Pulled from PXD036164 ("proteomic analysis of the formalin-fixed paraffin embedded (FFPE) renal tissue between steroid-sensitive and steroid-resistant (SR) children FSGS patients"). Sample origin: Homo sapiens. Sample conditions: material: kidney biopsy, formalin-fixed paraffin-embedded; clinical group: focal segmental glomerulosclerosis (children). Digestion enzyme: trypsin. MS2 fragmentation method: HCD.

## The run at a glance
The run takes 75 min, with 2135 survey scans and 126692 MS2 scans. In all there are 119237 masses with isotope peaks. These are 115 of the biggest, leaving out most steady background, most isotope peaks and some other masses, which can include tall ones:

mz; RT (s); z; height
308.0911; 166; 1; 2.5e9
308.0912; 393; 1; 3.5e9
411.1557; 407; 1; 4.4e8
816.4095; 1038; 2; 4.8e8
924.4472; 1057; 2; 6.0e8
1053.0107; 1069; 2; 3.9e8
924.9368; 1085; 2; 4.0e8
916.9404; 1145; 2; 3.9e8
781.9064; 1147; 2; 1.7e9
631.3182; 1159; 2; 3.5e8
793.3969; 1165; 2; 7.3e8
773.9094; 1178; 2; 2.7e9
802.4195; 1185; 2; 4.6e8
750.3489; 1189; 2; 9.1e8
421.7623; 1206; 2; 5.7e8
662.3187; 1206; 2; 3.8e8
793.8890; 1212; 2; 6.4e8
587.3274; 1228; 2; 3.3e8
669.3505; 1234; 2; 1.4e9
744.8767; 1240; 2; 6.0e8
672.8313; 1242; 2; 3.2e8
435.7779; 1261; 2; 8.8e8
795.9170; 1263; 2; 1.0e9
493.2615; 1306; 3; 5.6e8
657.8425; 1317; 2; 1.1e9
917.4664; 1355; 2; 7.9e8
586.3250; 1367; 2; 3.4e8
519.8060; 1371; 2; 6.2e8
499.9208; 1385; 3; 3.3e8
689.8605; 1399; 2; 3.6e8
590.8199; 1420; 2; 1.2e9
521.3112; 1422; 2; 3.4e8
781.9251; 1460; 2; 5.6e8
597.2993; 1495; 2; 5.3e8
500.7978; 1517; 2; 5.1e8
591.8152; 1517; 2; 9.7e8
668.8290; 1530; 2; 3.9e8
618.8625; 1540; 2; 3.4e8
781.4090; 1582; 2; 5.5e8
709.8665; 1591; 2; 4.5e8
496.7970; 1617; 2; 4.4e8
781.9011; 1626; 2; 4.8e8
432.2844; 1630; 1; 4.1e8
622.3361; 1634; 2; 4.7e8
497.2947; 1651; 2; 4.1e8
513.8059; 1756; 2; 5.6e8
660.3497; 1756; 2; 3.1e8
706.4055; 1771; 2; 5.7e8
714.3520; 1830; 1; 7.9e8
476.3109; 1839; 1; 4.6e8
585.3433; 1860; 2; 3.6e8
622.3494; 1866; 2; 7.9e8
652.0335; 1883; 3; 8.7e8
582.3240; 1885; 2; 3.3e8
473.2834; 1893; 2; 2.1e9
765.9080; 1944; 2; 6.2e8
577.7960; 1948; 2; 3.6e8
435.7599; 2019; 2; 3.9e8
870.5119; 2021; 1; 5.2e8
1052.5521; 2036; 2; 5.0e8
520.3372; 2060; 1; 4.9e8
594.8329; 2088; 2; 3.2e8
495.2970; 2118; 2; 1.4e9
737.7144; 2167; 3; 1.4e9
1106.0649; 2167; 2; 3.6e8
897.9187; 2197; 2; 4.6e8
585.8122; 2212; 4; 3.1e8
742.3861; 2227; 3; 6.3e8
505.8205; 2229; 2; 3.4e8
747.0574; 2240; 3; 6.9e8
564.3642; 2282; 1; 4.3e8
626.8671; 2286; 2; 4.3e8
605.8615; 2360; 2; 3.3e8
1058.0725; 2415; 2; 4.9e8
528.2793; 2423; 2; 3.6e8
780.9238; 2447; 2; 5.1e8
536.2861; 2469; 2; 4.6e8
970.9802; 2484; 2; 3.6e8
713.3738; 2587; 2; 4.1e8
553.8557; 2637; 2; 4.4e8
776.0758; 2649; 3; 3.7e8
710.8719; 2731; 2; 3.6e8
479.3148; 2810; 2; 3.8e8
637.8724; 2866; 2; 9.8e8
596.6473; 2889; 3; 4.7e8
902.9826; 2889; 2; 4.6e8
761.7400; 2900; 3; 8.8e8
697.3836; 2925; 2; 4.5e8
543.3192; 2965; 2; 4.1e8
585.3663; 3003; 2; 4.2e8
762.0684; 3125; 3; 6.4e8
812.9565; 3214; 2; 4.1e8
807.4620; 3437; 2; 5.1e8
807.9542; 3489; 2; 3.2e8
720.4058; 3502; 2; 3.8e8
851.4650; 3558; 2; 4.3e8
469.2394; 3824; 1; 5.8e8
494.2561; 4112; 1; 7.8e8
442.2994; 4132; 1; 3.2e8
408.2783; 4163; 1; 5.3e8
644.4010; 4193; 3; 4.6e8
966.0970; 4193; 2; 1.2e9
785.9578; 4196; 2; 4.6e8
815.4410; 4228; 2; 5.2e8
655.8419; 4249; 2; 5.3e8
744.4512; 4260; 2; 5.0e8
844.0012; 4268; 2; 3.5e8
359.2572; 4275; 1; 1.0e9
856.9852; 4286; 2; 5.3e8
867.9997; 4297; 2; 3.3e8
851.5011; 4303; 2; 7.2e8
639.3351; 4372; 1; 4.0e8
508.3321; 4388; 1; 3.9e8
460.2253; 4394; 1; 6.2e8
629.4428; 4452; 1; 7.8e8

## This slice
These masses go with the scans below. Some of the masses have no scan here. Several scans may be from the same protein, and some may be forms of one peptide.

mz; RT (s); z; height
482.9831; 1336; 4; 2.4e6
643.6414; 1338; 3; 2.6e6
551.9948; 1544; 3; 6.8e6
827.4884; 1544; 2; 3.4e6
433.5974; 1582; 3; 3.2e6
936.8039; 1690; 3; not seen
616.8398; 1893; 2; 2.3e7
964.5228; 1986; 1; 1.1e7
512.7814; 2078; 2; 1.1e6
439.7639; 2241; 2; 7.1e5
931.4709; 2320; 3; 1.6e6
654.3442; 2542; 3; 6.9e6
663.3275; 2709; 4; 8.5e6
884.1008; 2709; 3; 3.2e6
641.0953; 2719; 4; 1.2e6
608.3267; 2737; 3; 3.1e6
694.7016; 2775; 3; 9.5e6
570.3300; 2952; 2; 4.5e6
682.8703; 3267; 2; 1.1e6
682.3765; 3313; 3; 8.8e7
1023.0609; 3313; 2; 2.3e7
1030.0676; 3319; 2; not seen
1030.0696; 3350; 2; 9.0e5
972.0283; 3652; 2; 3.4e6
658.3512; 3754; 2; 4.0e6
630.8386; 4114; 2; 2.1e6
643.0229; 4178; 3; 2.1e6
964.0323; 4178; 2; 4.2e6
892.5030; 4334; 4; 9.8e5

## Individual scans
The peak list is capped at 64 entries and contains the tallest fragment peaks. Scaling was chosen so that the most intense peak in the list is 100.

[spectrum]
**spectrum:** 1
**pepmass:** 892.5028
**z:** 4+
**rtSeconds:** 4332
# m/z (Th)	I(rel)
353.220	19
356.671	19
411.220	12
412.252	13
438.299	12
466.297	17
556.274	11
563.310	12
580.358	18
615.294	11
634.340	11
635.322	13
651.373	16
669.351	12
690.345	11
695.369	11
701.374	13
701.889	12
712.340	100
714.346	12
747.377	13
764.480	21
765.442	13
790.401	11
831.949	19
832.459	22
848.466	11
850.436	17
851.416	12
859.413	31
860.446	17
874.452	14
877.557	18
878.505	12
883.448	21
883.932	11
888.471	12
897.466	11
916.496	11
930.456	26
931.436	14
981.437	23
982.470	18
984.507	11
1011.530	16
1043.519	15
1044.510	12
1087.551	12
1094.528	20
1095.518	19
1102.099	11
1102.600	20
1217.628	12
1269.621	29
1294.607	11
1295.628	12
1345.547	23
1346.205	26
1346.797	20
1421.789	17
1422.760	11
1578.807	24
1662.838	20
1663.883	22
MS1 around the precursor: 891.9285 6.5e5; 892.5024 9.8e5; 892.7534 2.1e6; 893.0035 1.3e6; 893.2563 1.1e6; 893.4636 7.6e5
Assigned peaks: 353.220 [internal PAAL]; 356.671 [y(6) 2+]; 411.220 [internal PELA]; 412.252 [b(4)]; 556.274 [internal PTAASQ]; 563.310 [b(6)-NH3]; 615.294 [y(5)]; 635.322 [y(11) 2+]; 651.373 [b(7)]; 712.340 [y(6)]; 764.480 [b(8)]; 859.413 [y(7)]; 877.557 [b(9)]; 897.466 [y(25) 3+]; 930.456 [y(8)]; 1011.530 [y(18) 2+]; 1043.519 [y(9)]; 1269.621 [y(11)]; 1578.807 [y(14)]
ID: LAINPAALLPTAASQISEVKPVLPELAFPSSEHR
Probability: 0.90

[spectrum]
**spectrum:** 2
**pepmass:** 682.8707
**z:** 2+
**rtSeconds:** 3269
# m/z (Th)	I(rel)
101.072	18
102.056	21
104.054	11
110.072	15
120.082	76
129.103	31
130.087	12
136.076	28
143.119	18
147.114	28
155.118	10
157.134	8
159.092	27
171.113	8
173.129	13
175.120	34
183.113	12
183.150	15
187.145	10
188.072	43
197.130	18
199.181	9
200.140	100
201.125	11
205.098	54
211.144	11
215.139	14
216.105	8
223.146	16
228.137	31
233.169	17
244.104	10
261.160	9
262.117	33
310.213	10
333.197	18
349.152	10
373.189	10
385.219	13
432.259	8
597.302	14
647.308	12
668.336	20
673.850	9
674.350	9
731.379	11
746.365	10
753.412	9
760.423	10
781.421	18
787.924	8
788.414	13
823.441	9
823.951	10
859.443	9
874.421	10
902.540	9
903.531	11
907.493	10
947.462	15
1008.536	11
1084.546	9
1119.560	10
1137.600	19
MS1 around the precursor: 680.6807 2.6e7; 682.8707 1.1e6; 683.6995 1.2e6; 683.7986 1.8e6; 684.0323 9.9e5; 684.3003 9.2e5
Assigned peaks: 101.072 [Q immonium]; 102.056 [E immonium]; 120.082 [F immonium]; 129.103 [y(1)-H2O]; 130.087 [y(1)-NH3]; 147.114 [y(1)]; 159.092 [W immonium]; 200.140 [a(2)]; 228.137 [b(2)]; 333.197 [y(2)]; 432.259 [y(3)]; 673.850 [precursor-H2O 2+]; 674.350 [precursor-NH3 2+]; 760.423 [y(6)]; 907.493 [y(7)]; 1008.536 [y(8)]; 1137.600 [y(9)]
ID: (cam)-GLETFSQLVWK
Probability: 0.65

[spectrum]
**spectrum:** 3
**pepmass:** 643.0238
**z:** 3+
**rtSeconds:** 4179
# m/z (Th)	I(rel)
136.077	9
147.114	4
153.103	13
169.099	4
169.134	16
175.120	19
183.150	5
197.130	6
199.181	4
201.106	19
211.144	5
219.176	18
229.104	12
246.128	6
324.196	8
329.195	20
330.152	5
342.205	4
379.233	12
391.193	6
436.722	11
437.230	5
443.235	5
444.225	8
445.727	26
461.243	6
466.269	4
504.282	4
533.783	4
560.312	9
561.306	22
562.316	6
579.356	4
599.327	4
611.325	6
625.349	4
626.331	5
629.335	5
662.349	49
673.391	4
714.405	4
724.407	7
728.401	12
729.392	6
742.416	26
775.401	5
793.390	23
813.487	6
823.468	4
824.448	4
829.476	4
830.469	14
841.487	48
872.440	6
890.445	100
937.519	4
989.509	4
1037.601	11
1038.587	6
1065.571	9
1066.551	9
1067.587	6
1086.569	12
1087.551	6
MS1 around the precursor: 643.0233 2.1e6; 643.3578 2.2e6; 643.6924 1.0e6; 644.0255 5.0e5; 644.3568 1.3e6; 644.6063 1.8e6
Assigned peaks: 136.077 [Y immonium]; 169.099 [internal PA]; 169.134 [internal VP-CO]; 175.120 [y(1)]; 183.150 [a(2)]; 197.130 [internal VP]; 201.106 [internal PM-CO]; 211.144 [b(2)]; 229.104 [internal PM]; 330.152 [internal PMT]; 379.233 [b(4)]; 391.193 [y(3)]; 436.722 [y(8)-H2O 2+]; 445.727 [y(8) 2+]; 461.243 [internal PLSY]; 466.269 [internal PAPLS]; 504.282 [y(4)]; 560.312 [internal PLSYV]; 561.306 [y(5)]; 579.356 [b(6)]; 629.335 [internal PAPLSY]; 662.349 [y(6)]; 724.407 [b(7)-H2O]; 742.416 [b(7)]; 793.390 [y(7)]; 813.487 [a(8)]; 823.468 [b(8)-H2O]; 841.487 [b(8)]; 872.440 [y(8)-H2O]; 890.445 [y(8)]; 989.509 [y(9)]; 1037.601 [b(10)]; 1086.569 [y(10)]
ID: LPAPLSYVPVPMTGLTDR
Probability: 0.99

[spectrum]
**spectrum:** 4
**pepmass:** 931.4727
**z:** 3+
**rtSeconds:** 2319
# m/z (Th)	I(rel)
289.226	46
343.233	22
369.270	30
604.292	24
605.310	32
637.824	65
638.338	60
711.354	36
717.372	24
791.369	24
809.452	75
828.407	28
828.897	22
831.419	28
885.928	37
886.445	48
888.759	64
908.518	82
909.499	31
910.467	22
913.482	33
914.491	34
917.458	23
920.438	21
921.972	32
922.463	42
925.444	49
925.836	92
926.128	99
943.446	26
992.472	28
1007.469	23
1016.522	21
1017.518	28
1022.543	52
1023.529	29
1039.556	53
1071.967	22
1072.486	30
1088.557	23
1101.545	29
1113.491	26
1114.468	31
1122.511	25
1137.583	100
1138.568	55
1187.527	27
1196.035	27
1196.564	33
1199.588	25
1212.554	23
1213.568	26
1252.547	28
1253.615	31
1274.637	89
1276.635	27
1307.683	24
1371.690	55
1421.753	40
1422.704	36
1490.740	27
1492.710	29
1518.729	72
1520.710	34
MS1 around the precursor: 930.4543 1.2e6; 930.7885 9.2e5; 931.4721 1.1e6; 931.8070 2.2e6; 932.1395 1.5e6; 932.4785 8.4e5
Assigned peaks: 289.226 [y(2)]; 637.824 [y(10) 2+]; 711.354 [y(11) 2+]; 809.452 [b(7)]; 828.407 [b(14) 2+]; 885.928 [b(15) 2+]; 908.518 [b(8)]; 925.444 [precursor-H2O 3+]; 992.472 [y(16) 2+]; 1007.469 [b(17) 2+]; 1022.543 [y(8)]; 1039.556 [b(9)]; 1071.967 [b(18) 2+]; 1113.491 [b(19)-H2O 2+]; 1122.511 [b(19) 2+]; 1137.583 [y(9)]; 1187.527 [b(20)-NH3 2+]; 1196.035 [b(20) 2+]; 1199.588 [b(10)]; 1212.554 [y(20) 2+]; 1274.637 [y(10)]; 1371.690 [b(12)]; 1490.740 [a(13)]; 1518.729 [b(13)]
ID: LVRPEVDVMC(cam)TAFHDNEETFLK(me)K
Probability: 0.65
Lower-ranked matches: LVRPEVDVMC(cam)TAFHDNEETFLKK(me) - 0.05
Too few site-determining ions to place the modification firmly.

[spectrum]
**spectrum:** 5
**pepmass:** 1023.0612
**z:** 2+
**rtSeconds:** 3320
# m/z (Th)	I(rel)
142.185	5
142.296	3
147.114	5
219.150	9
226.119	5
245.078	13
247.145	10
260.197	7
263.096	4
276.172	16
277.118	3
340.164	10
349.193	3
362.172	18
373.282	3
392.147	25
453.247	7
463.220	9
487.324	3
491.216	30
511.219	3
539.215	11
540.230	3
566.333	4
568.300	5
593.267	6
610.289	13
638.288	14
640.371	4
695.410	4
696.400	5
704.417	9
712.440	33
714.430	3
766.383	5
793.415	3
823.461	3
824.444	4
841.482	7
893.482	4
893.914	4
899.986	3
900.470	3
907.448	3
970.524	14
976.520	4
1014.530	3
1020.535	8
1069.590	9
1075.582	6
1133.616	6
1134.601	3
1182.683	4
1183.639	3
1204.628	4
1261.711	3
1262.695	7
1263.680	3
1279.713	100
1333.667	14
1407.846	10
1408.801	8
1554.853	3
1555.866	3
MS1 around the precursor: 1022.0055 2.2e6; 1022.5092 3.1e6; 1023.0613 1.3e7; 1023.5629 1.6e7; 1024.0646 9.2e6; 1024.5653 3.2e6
Assigned peaks: 147.114 [y(1)]; 219.150 [a(2)]; 226.119 [internal PQ]; 245.078 [internal DE]; 247.145 [b(2)]; 260.197 [y(2)]; 276.172 [internal FK]; 277.118 [internal EF]; 340.164 [internal PQN]; 362.172 [b(3)]; 373.282 [y(3)]; 392.147 [internal FDE]; 453.247 [internal PQNL]; 463.220 [a(4)]; 487.324 [y(4)]; 491.216 [b(4)]; 539.215 [internal FDEF]; 566.333 [internal PQNLI]; 568.300 [internal PLVEE]; 610.289 [a(5)]; 638.288 [b(5)]; 640.371 [y(11) 2+]; 695.410 [y(6)-NH3]; 704.417 [y(12) 2+]; 712.440 [y(6)]; 766.383 [b(6)]; 823.461 [y(7)-H2O]; 824.444 [y(7)-NH3]; 841.482 [y(7)]; 899.986 [y(15) 2+]; 970.524 [y(8)]; 976.520 [b(8)]; 1014.530 [precursor-NH3 2+]; 1069.590 [y(9)]; 1075.582 [b(9)]; 1182.683 [y(10)]; 1204.628 [b(10)]; 1261.711 [y(11)-H2O]; 1262.695 [y(11)-NH3]; 1279.713 [y(11)]; 1333.667 [b(11)]; 1407.846 [y(12)]
ID: VFDEFKPLVEEPQNLIK
Probability: 0.99

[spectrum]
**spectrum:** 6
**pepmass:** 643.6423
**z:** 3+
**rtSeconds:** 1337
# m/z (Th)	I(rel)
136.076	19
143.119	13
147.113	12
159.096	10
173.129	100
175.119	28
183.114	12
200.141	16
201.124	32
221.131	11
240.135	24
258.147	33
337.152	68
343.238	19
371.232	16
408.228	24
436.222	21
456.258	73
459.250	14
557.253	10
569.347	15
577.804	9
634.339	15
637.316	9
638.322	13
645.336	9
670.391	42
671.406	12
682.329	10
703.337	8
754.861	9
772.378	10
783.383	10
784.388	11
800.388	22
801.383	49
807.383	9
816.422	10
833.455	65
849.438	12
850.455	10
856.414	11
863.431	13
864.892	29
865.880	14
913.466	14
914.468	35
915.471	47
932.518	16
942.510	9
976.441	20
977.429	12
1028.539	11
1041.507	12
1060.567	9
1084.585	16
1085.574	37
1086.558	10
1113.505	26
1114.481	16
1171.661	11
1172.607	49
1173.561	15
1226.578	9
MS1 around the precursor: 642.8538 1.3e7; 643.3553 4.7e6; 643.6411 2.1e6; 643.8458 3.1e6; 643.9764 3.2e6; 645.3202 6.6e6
Assigned peaks: 173.129 [a(2)]; 175.119 [y(1)]; 183.114 [b(2)-H2O]; 201.124 [b(2)]; 459.250 [y(3)]; 557.253 [b(10) 2+]; 703.337 [b(7)]; 807.383 [y(13) 2+]; 816.422 [b(8)]; 864.892 [y(14) 2+]; 976.441 [y(7)]; 1113.505 [b(10)]; 1226.578 [b(11)]
ID: TVDATSQIHC(cam)IEDFHR
Probability: 0.99

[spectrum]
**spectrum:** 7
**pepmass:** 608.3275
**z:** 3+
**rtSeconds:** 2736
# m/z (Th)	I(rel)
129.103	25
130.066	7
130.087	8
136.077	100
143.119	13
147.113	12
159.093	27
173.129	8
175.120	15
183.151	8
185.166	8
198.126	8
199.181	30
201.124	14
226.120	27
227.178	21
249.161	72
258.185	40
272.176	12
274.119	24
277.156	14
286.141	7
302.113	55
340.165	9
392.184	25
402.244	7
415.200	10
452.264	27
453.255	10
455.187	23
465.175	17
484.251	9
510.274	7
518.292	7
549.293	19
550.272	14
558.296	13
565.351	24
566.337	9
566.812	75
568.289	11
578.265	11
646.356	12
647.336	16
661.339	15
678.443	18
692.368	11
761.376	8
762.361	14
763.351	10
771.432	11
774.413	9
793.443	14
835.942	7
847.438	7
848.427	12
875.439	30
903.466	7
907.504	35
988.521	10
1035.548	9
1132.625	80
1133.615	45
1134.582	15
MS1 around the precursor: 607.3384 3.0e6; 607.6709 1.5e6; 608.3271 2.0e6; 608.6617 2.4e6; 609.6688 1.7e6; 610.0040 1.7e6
Assigned peaks: no ion series assigned
ID: no peptide assigned

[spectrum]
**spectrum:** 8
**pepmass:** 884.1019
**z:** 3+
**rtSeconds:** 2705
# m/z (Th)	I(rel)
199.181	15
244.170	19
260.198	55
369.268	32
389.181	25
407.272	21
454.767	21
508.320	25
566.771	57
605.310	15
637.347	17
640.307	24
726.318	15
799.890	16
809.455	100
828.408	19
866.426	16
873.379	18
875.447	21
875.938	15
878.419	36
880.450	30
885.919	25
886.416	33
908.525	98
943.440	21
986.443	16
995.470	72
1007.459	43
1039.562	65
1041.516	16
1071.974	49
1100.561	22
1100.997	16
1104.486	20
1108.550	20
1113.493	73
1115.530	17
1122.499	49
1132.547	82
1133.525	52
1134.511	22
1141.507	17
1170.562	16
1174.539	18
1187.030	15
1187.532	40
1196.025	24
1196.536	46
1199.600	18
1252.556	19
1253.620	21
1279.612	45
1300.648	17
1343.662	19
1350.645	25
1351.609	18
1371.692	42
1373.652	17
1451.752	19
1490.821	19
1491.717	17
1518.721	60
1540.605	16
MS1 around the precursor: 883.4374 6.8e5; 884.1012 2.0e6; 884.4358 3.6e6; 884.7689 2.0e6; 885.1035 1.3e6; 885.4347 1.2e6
Assigned peaks: 260.198 [y(2)]; 369.268 [b(3)]; 407.272 [y(3)]; 454.767 [b(8) 2+]; 508.320 [y(4)]; 566.771 [y(9) 2+]; 637.347 [y(5)]; 640.307 [y(10) 2+]; 809.455 [b(7)]; 828.408 [b(14) 2+]; 878.419 [precursor-NH3 3+]; 880.450 [y(7)]; 885.919 [b(15) 2+]; 886.416 [b(15) 2+ isotope]; 908.525 [b(8)]; 995.470 [y(8)]; 1007.459 [b(17) 2+]; 1039.562 [b(9)]; 1071.974 [b(18) 2+]; 1113.493 [b(19)-H2O 2+]; 1122.499 [b(19) 2+]; 1132.547 [y(9)]; 1141.507 [y(19) 2+]; 1187.030 [b(20)-H2O 2+]; 1187.532 [b(20)-NH3 2+]; 1196.025 [b(20) 2+]; 1196.536 [b(20) 2+ isotope]; 1199.600 [b(10)]; 1279.612 [y(10)]; 1300.648 [b(11)]; 1350.645 [y(11)]; 1371.692 [b(12)]; 1518.721 [b(13)]
ID: LVRPEVDVMC(cam)TAFHDNEETFLK
Probability: 0.99

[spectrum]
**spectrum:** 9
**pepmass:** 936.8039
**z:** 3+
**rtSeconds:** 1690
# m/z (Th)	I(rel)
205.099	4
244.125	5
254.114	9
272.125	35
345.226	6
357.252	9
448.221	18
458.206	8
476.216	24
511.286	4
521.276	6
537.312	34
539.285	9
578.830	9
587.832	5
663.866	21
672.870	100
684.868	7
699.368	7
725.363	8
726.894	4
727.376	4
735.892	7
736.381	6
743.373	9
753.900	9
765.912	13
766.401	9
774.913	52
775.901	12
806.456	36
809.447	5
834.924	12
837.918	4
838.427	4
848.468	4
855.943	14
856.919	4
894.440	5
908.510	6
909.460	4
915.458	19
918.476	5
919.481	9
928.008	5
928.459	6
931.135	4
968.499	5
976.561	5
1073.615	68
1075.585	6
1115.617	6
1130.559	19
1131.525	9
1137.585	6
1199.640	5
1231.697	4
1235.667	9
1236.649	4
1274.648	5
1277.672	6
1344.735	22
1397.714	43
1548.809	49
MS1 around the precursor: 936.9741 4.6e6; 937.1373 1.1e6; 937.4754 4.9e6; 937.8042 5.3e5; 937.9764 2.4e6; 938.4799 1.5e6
Assigned peaks: 809.447 [b(7)]; 908.510 [b(8)]; 915.458 [precursor-CH4SO 3+]; 931.135 [precursor-NH3 3+]; 1137.585 [y(9)]; 1274.648 [y(10)]
ID: LVRPEVDVM(ox)C(cam)TAFHDNEETFLK(me)K
Probability: 0.15
Lower-ranked matches: LVRPEVDVM(ox)C(cam)TAFHDNE(me)ETFLKK - 0.05; LVRPEVDVM(ox)C(cam)TAFHDNEE(me)TFLKK - 0.05
Too few site-determining ions to place the modification firmly.

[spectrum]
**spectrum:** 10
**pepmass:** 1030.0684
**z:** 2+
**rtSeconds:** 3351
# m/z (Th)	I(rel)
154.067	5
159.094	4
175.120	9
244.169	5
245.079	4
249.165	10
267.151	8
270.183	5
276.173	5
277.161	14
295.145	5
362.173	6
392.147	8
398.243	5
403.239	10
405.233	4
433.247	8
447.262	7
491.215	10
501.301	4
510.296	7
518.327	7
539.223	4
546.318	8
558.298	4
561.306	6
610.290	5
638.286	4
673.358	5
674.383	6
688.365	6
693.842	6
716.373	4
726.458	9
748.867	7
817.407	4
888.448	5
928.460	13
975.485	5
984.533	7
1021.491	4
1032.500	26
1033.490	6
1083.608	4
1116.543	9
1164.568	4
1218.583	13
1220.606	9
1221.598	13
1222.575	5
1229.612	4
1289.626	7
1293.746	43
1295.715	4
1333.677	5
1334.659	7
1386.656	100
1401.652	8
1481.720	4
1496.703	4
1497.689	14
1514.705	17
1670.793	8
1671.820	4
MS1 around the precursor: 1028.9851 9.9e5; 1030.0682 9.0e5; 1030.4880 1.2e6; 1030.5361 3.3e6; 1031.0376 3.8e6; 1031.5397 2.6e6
Assigned peaks: no ion series assigned
ID: not identified

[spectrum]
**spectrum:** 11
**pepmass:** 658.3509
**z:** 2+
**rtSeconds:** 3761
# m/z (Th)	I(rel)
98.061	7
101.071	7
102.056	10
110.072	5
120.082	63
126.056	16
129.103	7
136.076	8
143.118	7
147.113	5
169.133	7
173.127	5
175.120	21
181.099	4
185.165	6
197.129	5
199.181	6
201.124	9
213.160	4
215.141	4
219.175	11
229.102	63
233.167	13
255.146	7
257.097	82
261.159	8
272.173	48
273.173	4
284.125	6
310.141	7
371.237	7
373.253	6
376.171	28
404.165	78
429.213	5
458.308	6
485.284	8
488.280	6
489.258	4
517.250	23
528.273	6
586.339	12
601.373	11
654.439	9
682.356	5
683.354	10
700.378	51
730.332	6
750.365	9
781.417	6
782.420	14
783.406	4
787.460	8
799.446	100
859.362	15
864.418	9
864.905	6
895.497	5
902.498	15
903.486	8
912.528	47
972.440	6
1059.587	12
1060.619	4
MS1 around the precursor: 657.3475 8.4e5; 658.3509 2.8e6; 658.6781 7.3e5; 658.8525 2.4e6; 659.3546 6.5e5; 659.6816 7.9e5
Assigned peaks: 98.061 [a(1)]; 120.082 [F immonium]; 126.056 [b(1)]; 169.133 [internal VP-CO]; 175.120 [y(1)]; 185.165 [internal IV-CO]; 197.129 [internal VP]; 213.160 [internal IV]; 229.102 [a(2)]; 233.167 [internal FI-CO]; 255.146 [y(2)-NH3]; 257.097 [b(2)]; 261.159 [internal FI]; 272.173 [y(2)]; 376.171 [a(3)]; 404.165 [b(3)]; 429.213 [internal VNTN]; 485.284 [y(4)]; 489.258 [a(4)]; 517.250 [b(4)]; 586.339 [y(5)]; 683.354 [y(6)-NH3]; 700.378 [y(6)]; 782.420 [y(7)-NH3]; 799.446 [y(7)]; 895.497 [y(8)-NH3]; 912.528 [y(8)]
ID: (fo)-PMFIVNTNVPR
Probability: 0.90

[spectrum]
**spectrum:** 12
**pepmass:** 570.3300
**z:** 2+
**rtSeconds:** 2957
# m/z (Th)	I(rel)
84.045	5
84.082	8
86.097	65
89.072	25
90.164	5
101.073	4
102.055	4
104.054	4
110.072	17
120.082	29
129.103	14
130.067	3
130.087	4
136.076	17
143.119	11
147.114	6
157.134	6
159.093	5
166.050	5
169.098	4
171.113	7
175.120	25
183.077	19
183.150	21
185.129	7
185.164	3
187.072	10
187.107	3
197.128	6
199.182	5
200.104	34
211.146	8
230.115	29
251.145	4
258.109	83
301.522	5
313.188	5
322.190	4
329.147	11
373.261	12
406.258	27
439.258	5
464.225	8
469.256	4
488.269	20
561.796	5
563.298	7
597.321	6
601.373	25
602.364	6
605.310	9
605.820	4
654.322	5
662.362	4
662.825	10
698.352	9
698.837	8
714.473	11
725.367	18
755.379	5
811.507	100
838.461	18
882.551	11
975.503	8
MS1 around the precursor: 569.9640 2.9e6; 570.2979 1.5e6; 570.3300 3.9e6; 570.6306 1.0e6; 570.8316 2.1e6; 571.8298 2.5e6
Assigned peaks: 86.097 [L/I immonium]; 102.055 [a(1)]; 169.098 [internal AP]; 175.120 [y(1)]; 183.150 [internal PI-CO]; 187.072 [b(2)]; 200.104 [internal GAA]; 211.146 [internal PI]; 230.115 [a(3)]; 258.109 [b(3)]; 329.147 [b(4)]; 373.261 [y(3)]; 406.258 [y(7) 2+]; 439.258 [internal PIID]; 601.373 [y(5)]; 811.507 [y(7)]; 882.551 [y(8)]
ID: (fo)-TGAAPIIDVVR
Probability: 0.80

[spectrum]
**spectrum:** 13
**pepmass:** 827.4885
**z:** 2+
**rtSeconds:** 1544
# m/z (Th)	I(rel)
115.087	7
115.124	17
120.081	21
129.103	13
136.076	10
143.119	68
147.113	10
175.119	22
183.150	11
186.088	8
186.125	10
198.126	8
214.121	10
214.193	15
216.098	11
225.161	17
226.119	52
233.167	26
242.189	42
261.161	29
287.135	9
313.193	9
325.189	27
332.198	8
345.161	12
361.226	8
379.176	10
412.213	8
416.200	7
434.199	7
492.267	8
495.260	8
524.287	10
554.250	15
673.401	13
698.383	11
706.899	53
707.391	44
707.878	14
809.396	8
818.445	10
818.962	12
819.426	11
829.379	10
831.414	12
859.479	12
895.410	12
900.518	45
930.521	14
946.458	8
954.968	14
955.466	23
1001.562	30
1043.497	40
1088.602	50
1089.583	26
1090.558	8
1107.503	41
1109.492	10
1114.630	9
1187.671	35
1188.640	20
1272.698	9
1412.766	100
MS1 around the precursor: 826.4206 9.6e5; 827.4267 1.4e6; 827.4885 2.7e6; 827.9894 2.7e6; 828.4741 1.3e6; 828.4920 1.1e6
Assigned peaks: 115.124 [a(1)]; 175.119 [y(1)]; 214.193 [a(2)]; 225.161 [b(2)-NH3]; 242.189 [b(2)]; 325.189 [internal VPQ]; 361.226 [y(3)]; 698.383 [y(13)-NH3 2+]; 706.899 [y(13) 2+]; 818.962 [precursor-NH3 2+]; 900.518 [y(8)]; 1001.562 [y(9)]; 1088.602 [y(10)]; 1187.671 [y(11)]; 1412.766 [y(13)]
ID: K(me)VPQVSTPTLVEVSR
Probability: 0.90

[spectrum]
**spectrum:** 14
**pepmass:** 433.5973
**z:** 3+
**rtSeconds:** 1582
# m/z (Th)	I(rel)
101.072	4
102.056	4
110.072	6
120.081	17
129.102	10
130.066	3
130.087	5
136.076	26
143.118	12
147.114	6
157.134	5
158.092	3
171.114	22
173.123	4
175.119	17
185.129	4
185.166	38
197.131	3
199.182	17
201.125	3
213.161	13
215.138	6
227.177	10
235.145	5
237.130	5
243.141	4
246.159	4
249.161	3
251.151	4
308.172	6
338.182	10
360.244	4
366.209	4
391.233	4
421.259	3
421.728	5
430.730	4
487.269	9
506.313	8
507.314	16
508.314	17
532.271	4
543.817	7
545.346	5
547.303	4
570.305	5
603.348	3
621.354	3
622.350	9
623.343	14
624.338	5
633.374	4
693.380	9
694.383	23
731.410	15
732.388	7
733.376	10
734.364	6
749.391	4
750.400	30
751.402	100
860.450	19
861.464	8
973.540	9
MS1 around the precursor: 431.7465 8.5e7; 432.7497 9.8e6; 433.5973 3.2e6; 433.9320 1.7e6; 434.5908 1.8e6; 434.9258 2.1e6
Assigned peaks: no ion series assigned
ID: no confident match

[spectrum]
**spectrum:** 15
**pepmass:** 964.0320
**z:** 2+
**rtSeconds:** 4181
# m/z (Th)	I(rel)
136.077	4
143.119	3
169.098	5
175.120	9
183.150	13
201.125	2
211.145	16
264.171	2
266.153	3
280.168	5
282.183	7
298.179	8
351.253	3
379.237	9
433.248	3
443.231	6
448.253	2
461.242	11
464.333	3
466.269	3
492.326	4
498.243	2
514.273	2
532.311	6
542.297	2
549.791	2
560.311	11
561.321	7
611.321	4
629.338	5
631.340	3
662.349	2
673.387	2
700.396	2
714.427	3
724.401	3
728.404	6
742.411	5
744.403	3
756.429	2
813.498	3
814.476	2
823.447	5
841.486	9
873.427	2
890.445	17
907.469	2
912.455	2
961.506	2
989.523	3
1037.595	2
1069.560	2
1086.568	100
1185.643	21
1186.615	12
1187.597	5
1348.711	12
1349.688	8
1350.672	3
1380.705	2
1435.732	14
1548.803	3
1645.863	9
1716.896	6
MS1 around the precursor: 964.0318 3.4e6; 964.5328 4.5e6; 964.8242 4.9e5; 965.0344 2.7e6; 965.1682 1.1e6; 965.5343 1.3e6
The same neutral mass as scan 3, in a different charge state and at about the same time. Recurring here: scan 3's b(7), b(8), b(10), y(1), y(6), y(8), y(9) and y(10).
Assigned peaks: 136.077 [Y immonium]; 169.098 [internal PA]; 175.120 [y(1)]; 183.150 [a(2)]; 201.125 [internal LS]; 211.145 [b(2)]; 264.171 [b(3)-H2O]; 266.153 [internal PAP]; 280.168 [internal PLS-H2O]; 282.183 [b(3)]; 298.179 [internal PLS]; 379.237 [b(4)]; 461.242 [internal PLSY]; 466.269 [internal PAPLS]; 492.326 [b(5)]; 560.311 [internal PLSYV]; 629.338 [internal PAPLSY]; 662.349 [y(6)]; 714.427 [a(7)]; 724.401 [b(7)-H2O]; 742.411 [b(7)]; 823.447 [y(15) 2+]; 841.486 [b(8)]; 873.427 [y(8)-NH3]; 890.445 [y(8)]; 907.469 [y(17) 2+]; 989.523 [y(9)]; 1037.595 [b(10)]; 1069.560 [y(10)-NH3]; 1086.568 [y(10)]; 1185.643 [y(11)]; 1348.711 [y(12)]; 1435.732 [y(13)]; 1548.803 [y(14)]; 1645.863 [y(15)]; 1716.896 [y(16)]
ID: LPAPLSYVPVPMTGLTDR
Probability: 0.99

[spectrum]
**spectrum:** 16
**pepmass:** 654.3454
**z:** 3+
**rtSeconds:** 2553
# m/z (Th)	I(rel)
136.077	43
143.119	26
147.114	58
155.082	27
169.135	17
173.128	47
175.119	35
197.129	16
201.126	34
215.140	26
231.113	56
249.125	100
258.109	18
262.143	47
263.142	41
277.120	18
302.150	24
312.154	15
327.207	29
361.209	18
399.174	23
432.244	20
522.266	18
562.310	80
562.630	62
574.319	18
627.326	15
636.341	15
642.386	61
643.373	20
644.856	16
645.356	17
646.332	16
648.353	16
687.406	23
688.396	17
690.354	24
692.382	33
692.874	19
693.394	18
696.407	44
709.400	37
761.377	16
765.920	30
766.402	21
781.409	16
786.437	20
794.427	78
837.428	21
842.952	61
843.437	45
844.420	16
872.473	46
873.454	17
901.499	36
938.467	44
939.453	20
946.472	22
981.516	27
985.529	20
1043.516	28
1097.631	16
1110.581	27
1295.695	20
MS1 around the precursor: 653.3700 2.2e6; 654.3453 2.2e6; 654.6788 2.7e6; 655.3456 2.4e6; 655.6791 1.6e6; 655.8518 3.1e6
Assigned peaks: 147.114 [y(1)]; 249.125 [a(2)]; 262.143 [y(2)]; 277.120 [b(2)]; 302.150 [internal FPG]; 361.209 [y(3)]; 432.244 [y(4)]; 627.326 [y(11)-NH3 2+]; 642.386 [y(6)]; 692.382 [y(12) 2+]; 765.920 [y(13) 2+]; 794.427 [y(14) 2+]; 842.952 [y(15) 2+]; 1110.581 [y(10)-NH3]
ID: EFPGFLE(me)NQKDPLAVDK
Probability: 0.40
Lower-ranked matches: EFPGFLENQK(me)DPLAVDK - 0.30; EFPGFLENQKD(me)PLAVDK - 0.10
Too few site-determining ions to place the modification firmly.

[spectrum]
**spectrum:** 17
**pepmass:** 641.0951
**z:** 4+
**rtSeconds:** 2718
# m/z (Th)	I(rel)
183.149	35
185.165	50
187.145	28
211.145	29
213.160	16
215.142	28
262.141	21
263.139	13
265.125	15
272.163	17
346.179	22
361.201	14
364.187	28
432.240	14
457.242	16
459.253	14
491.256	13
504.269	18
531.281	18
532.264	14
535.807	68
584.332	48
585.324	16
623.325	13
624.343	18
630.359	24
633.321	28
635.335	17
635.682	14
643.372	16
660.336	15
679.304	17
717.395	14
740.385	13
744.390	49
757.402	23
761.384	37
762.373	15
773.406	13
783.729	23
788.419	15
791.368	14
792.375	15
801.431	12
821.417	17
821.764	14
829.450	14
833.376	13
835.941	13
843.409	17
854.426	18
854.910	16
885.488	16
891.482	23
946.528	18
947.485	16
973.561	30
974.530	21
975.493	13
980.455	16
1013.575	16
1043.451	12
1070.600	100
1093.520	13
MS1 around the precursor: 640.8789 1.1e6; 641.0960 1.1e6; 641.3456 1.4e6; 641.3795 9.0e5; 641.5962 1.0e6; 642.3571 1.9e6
Assigned peaks: 185.165 [a(2)]; 213.160 [b(2)]; 262.141 [y(2)]; 361.201 [y(3)]; 364.187 [b(6)-NH3 2+]; 432.240 [y(4)]; 457.242 [y(12) 3+]; 740.385 [y(7)-NH3]; 744.390 [b(6)]; 757.402 [y(7)]; 783.729 [y(20) 3+]; 821.417 [y(21) 3+]; 835.941 [y(15) 2+]; 885.488 [y(8)]; 891.482 [b(7)]; 1013.575 [y(9)]
ID: VLMEK(me)EFPGFLENQKDPLAVDK
Probability: 0.50
Lower-ranked matches: VLME(me)KEFPGFLENQKDPLAVDK - 0.20; VLMEKE(me)FPGFLENQKDPLAVDK - 0.20
Too few site-determining ions to place the modification firmly.

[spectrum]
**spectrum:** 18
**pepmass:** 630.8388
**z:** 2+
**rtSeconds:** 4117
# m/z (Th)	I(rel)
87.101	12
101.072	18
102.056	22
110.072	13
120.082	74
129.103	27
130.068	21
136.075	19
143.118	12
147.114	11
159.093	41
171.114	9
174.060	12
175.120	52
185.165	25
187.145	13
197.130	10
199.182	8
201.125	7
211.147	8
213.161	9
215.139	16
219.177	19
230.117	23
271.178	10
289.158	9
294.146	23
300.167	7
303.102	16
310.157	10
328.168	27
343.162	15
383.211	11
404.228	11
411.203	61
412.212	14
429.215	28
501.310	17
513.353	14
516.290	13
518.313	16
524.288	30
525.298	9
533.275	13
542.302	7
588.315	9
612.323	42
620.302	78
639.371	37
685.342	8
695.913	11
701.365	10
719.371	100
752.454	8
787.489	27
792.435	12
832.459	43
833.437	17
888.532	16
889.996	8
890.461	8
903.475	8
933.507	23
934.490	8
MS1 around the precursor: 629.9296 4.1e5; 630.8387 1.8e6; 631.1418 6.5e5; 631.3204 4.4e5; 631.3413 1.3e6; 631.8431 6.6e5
Assigned peaks: 101.072 [Q immonium]; 102.056 [E immonium]; 159.093 [W immonium]; 175.120 [y(1)]; 185.165 [internal LV-CO]; 187.145 [internal TL-CO]; 197.130 [internal TL-H2O]; 213.161 [internal LV]; 215.139 [internal TL]; 230.117 [internal QT]; 310.157 [b(2)-H2O]; 328.168 [b(2)]; 404.228 [y(3)]; 411.203 [b(3)-H2O]; 429.215 [b(3)]; 524.288 [b(4)-H2O]; 533.275 [y(4)]; 542.302 [b(4)]; 620.302 [y(5)]; 701.365 [y(6)-H2O]; 719.371 [y(6)]; 832.459 [y(7)]; 933.507 [y(8)]
ID: (fo)-LWTLVSEQTR
Probability: 0.85

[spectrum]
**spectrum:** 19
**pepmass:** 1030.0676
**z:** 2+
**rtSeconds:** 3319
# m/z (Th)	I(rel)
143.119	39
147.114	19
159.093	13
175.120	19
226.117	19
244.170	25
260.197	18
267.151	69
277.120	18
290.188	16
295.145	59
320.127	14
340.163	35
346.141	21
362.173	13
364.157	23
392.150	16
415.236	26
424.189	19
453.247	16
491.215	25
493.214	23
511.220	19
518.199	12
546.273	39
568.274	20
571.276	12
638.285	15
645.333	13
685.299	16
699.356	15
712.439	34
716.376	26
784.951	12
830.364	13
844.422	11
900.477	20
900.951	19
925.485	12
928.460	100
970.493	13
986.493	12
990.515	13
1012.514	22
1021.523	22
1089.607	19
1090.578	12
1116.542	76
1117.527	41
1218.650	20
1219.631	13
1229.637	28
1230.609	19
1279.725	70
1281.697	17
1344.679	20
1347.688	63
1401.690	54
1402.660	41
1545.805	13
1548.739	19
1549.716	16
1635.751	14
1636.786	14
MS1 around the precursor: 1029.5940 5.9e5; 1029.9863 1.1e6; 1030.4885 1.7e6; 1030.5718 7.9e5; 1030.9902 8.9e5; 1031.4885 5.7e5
Against scan 5, the neutral mass is about 14.01 Da heavier. Shared peaks include scan 5's b(3), b(4), b(5), y(1), y(2), y(6) and y(11). Shifted by that mass: scan 5's b(9) to 1089.607, b(10) to 1218.650, b(11) to 1347.688.
Assigned peaks: 147.114 [y(1)]; 260.197 [y(2)]; 340.163 [internal PQN]; 362.173 [b(3)]; 392.150 [internal FDE]; 453.247 [internal PQNL]; 491.215 [b(4)]; 638.285 [b(5)]; 712.439 [y(6)]; 784.951 [y(13) 2+]; 900.477 [b(15) 2+]; 1089.607 [b(9)]; 1218.650 [b(10)]; 1279.725 [y(11)]; 1347.688 [b(11)]
ID: VFDEFK(me)PLVEEPQNLIK
Probability: 0.90

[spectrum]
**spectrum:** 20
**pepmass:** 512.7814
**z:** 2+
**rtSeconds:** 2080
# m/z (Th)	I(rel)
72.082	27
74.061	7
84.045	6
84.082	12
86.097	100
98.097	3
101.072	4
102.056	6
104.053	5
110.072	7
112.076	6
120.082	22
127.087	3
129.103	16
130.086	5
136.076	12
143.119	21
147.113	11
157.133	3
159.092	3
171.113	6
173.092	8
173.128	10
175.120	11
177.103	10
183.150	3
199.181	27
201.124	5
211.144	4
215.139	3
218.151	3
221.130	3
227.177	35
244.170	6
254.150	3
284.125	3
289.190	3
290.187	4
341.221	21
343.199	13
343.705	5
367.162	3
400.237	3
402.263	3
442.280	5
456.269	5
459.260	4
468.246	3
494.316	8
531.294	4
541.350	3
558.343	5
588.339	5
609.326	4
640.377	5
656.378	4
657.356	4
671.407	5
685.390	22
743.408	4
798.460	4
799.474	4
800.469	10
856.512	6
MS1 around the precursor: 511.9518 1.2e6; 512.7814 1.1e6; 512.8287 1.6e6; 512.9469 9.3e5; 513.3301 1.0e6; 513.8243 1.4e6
Assigned peaks: 74.061 [T immonium]; 84.082 [K-NH3 immonium]; 86.097 [L/I immonium]; 102.056 [a(1)]; 129.103 [y(1)-H2O]; 130.086 [y(1)-NH3]; 147.113 [y(1)]; 159.092 [W immonium]; 244.170 [y(2)]; 284.125 [b(3)]; 341.221 [y(3)]; 367.162 [b(4)-H2O]; 640.377 [y(5)]
ID: (ac)-SGPTWLPPK
Probability: 0.99

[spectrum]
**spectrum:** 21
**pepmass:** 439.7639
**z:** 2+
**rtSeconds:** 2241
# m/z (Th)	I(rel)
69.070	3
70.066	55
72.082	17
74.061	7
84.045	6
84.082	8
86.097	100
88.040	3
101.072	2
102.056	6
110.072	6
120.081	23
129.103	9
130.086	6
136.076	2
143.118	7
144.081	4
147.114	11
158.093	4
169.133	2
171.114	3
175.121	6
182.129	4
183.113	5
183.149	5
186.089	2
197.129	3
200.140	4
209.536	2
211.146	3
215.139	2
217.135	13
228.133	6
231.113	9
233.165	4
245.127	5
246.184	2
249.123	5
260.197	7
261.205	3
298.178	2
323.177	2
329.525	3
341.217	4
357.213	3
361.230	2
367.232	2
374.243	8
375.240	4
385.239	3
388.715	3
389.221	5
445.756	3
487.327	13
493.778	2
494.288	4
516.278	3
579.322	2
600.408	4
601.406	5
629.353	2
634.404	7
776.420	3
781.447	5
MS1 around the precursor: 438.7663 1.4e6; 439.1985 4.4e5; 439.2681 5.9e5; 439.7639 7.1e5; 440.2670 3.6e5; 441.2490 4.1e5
Assigned peaks: 70.066 [P immonium]; 72.082 [V immonium]; 84.082 [K-NH3 immonium]; 86.097 [L/I immonium]; 120.081 [F immonium]; 129.103 [y(1)-H2O]; 130.086 [y(1)-NH3]; 143.118 [internal GL-CO]; 147.114 [y(1)]; 171.114 [internal GL]; 217.135 [a(2)]; 245.127 [b(2)]; 246.184 [y(2)]; 341.217 [internal AGLV]; 389.221 [internal FAGL]; 487.327 [y(5)]; 634.404 [y(6)]; 781.447 [y(7)]
ID: PFFAGLVK
Probability: 0.55

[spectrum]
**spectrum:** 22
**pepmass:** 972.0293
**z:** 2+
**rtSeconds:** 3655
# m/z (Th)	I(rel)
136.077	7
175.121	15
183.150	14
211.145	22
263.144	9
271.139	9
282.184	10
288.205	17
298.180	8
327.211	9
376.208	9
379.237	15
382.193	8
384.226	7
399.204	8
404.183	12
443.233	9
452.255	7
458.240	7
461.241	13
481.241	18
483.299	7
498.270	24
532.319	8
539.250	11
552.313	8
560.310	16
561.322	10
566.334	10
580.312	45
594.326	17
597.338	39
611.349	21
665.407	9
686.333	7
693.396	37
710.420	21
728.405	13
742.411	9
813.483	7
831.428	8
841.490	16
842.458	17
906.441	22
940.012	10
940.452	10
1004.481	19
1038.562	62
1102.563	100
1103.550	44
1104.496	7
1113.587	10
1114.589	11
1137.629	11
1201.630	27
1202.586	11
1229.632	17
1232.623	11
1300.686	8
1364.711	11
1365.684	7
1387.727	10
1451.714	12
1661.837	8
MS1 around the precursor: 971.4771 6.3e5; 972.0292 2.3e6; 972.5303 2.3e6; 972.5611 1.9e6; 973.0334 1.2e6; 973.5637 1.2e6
Relative to scan 3, this peptide measures about 15.99 Da heavier. The peaks in common include scan 3's b(2), b(4), b(7), b(8) and y(1). Shifted by that mass: that scan's y(8) to 906.441, y(10) to 1102.563.
Assigned peaks: 136.077 [Y immonium]; 175.121 [y(1)]; 183.150 [a(2)]; 211.145 [b(2)]; 282.184 [b(3)]; 298.180 [internal PLS]; 379.237 [b(4)]; 461.241 [internal PLSY]; 560.310 [internal PLSYV]; 742.411 [b(7)]; 831.428 [y(15) 2+]; 841.490 [b(8)]; 906.441 [y(8)]; 1038.562 [y(10)-CH4SO]; 1102.563 [y(10)]; 1137.629 [y(11)-CH4SO]; 1201.630 [y(11)]; 1364.711 [y(12)]; 1387.727 [y(13)-CH4SO]; 1451.714 [y(13)]; 1661.837 [y(15)]
ID: LPAPLSYVPVPM(ox)TGLTDR
Probability: 0.99

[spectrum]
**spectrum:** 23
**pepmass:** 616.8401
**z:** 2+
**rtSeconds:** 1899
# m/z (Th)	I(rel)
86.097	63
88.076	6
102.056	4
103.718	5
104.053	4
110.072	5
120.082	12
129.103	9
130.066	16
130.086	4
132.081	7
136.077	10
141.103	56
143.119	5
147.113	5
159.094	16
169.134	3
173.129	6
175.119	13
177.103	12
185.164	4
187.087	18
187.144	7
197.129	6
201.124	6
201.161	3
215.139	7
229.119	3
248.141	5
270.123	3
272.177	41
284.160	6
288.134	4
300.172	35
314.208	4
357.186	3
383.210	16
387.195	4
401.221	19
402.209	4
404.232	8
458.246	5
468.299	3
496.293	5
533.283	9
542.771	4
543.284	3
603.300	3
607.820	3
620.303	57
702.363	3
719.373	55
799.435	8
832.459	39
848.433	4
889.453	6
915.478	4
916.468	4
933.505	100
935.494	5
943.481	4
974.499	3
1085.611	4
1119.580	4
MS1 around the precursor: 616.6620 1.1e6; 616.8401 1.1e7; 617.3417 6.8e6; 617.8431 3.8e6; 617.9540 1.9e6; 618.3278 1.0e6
Compared with scan 18, this peptide measures about 28.00 Da lighter. The peaks in common include scan 18's y(1), y(3), y(5), y(6), y(7) and y(8). Shifted by that mass: scan 18's b(2) to 300.172, b(3) to 401.221.
Assigned peaks: 86.097 [L/I immonium]; 102.056 [E immonium]; 159.094 [W immonium]; 175.119 [y(1)]; 187.144 [internal TL-CO]; 197.129 [internal TL-H2O]; 215.139 [internal TL]; 270.123 [internal WT-H2O]; 272.177 [a(2)]; 288.134 [internal WT]; 300.172 [b(2)]; 314.208 [internal TLV]; 383.210 [b(3)-H2O]; 401.221 [b(3)]; 404.232 [y(3)]; 458.246 [y(8)-H2O 2+]; 496.293 [b(4)-H2O]; 620.303 [y(5)]; 719.373 [y(6)]; 832.459 [y(7)]; 916.468 [y(8)-NH3]; 933.505 [y(8)]; 1119.580 [y(9)]
ID: LWTLVSEQTR
Probability: 0.99

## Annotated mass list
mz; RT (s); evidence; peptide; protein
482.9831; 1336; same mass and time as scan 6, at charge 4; TVDATSQIHC(cam)IEDFHR; TRIP6
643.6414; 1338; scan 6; TVDATSQIHC(cam)IEDFHR; TRIP6
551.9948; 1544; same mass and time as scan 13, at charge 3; K(me)VPQVSTPTLVEVSR; ALB
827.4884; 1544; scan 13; K(me)VPQVSTPTLVEVSR; ALB
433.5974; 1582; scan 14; no label; -
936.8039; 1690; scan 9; LVRPEVDVM(ox)C(cam)TAFHDNEETFLK(me)K (only a guess); ALB, if the peptide is right
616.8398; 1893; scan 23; LWTLVSEQTR; RPL27A
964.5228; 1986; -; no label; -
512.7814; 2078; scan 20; (ac)-SGPTWLPPK; TRIP6
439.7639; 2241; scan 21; PFFAGLVK (uncertain); NME2 (or a close relative), if the peptide is right
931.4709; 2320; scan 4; LVRPEVDVMC(cam)TAFHDNEETFLK(me)K (uncertain); ALB, if the peptide is right
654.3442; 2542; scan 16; EFPGFLE(me)NQKDPLAVDK (site uncertain); S100A10
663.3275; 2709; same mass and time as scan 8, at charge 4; LVRPEVDVMC(cam)TAFHDNEETFLK; ALB
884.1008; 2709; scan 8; LVRPEVDVMC(cam)TAFHDNEETFLK; ALB
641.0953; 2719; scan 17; VLMEK(me)EFPGFLENQKDPLAVDK (site uncertain); S100A10
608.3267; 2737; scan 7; no label; -
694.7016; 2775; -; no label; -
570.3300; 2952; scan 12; (fo)-TGAAPIIDVVR (uncertain); RPL27A, if the peptide is right
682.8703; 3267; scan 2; (cam)-GLETFSQLVWK (uncertain); HEXA, if the peptide is right
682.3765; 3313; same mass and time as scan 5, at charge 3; VFDEFKPLVEEPQNLIK; ALB
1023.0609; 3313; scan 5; VFDEFKPLVEEPQNLIK; ALB
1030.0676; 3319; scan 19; VFDEFK(me)PLVEEPQNLIK; ALB
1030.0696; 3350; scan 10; no label; -
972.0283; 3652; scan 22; LPAPLSYVPVPM(ox)TGLTDR; UGT2A3
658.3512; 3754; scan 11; (fo)-PMFIVNTNVPR; MIF
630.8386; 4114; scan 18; (fo)-LWTLVSEQTR; RPL27A
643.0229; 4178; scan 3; LPAPLSYVPVPMTGLTDR; UGT2A3
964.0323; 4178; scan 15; LPAPLSYVPVPMTGLTDR; UGT2A3
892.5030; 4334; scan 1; LAINPAALLPTAASQISEVKPVLPELAFPSSEHR; WASHC2A (or a close relative)

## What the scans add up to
- Scans 5, 8, 13 and 19: 3 peptides of Albumin (ALB, P02768). These scans cover residues 139-160, 397-413 and 438-452 of its 609 residues. Scans 4 and 9 may belong here too.
- Scans 6 and 20: 2 peptides of Thyroid receptor-interacting protein 6 (TRIP6, Q15654). These scans cover residues 2-10 and 378-393 of its 476 residues.
- Scans 16 and 17: 2 peptides of Protein S100-A10 (S100A10, P60903). These scans cover residues 33-54 of its 97 residues.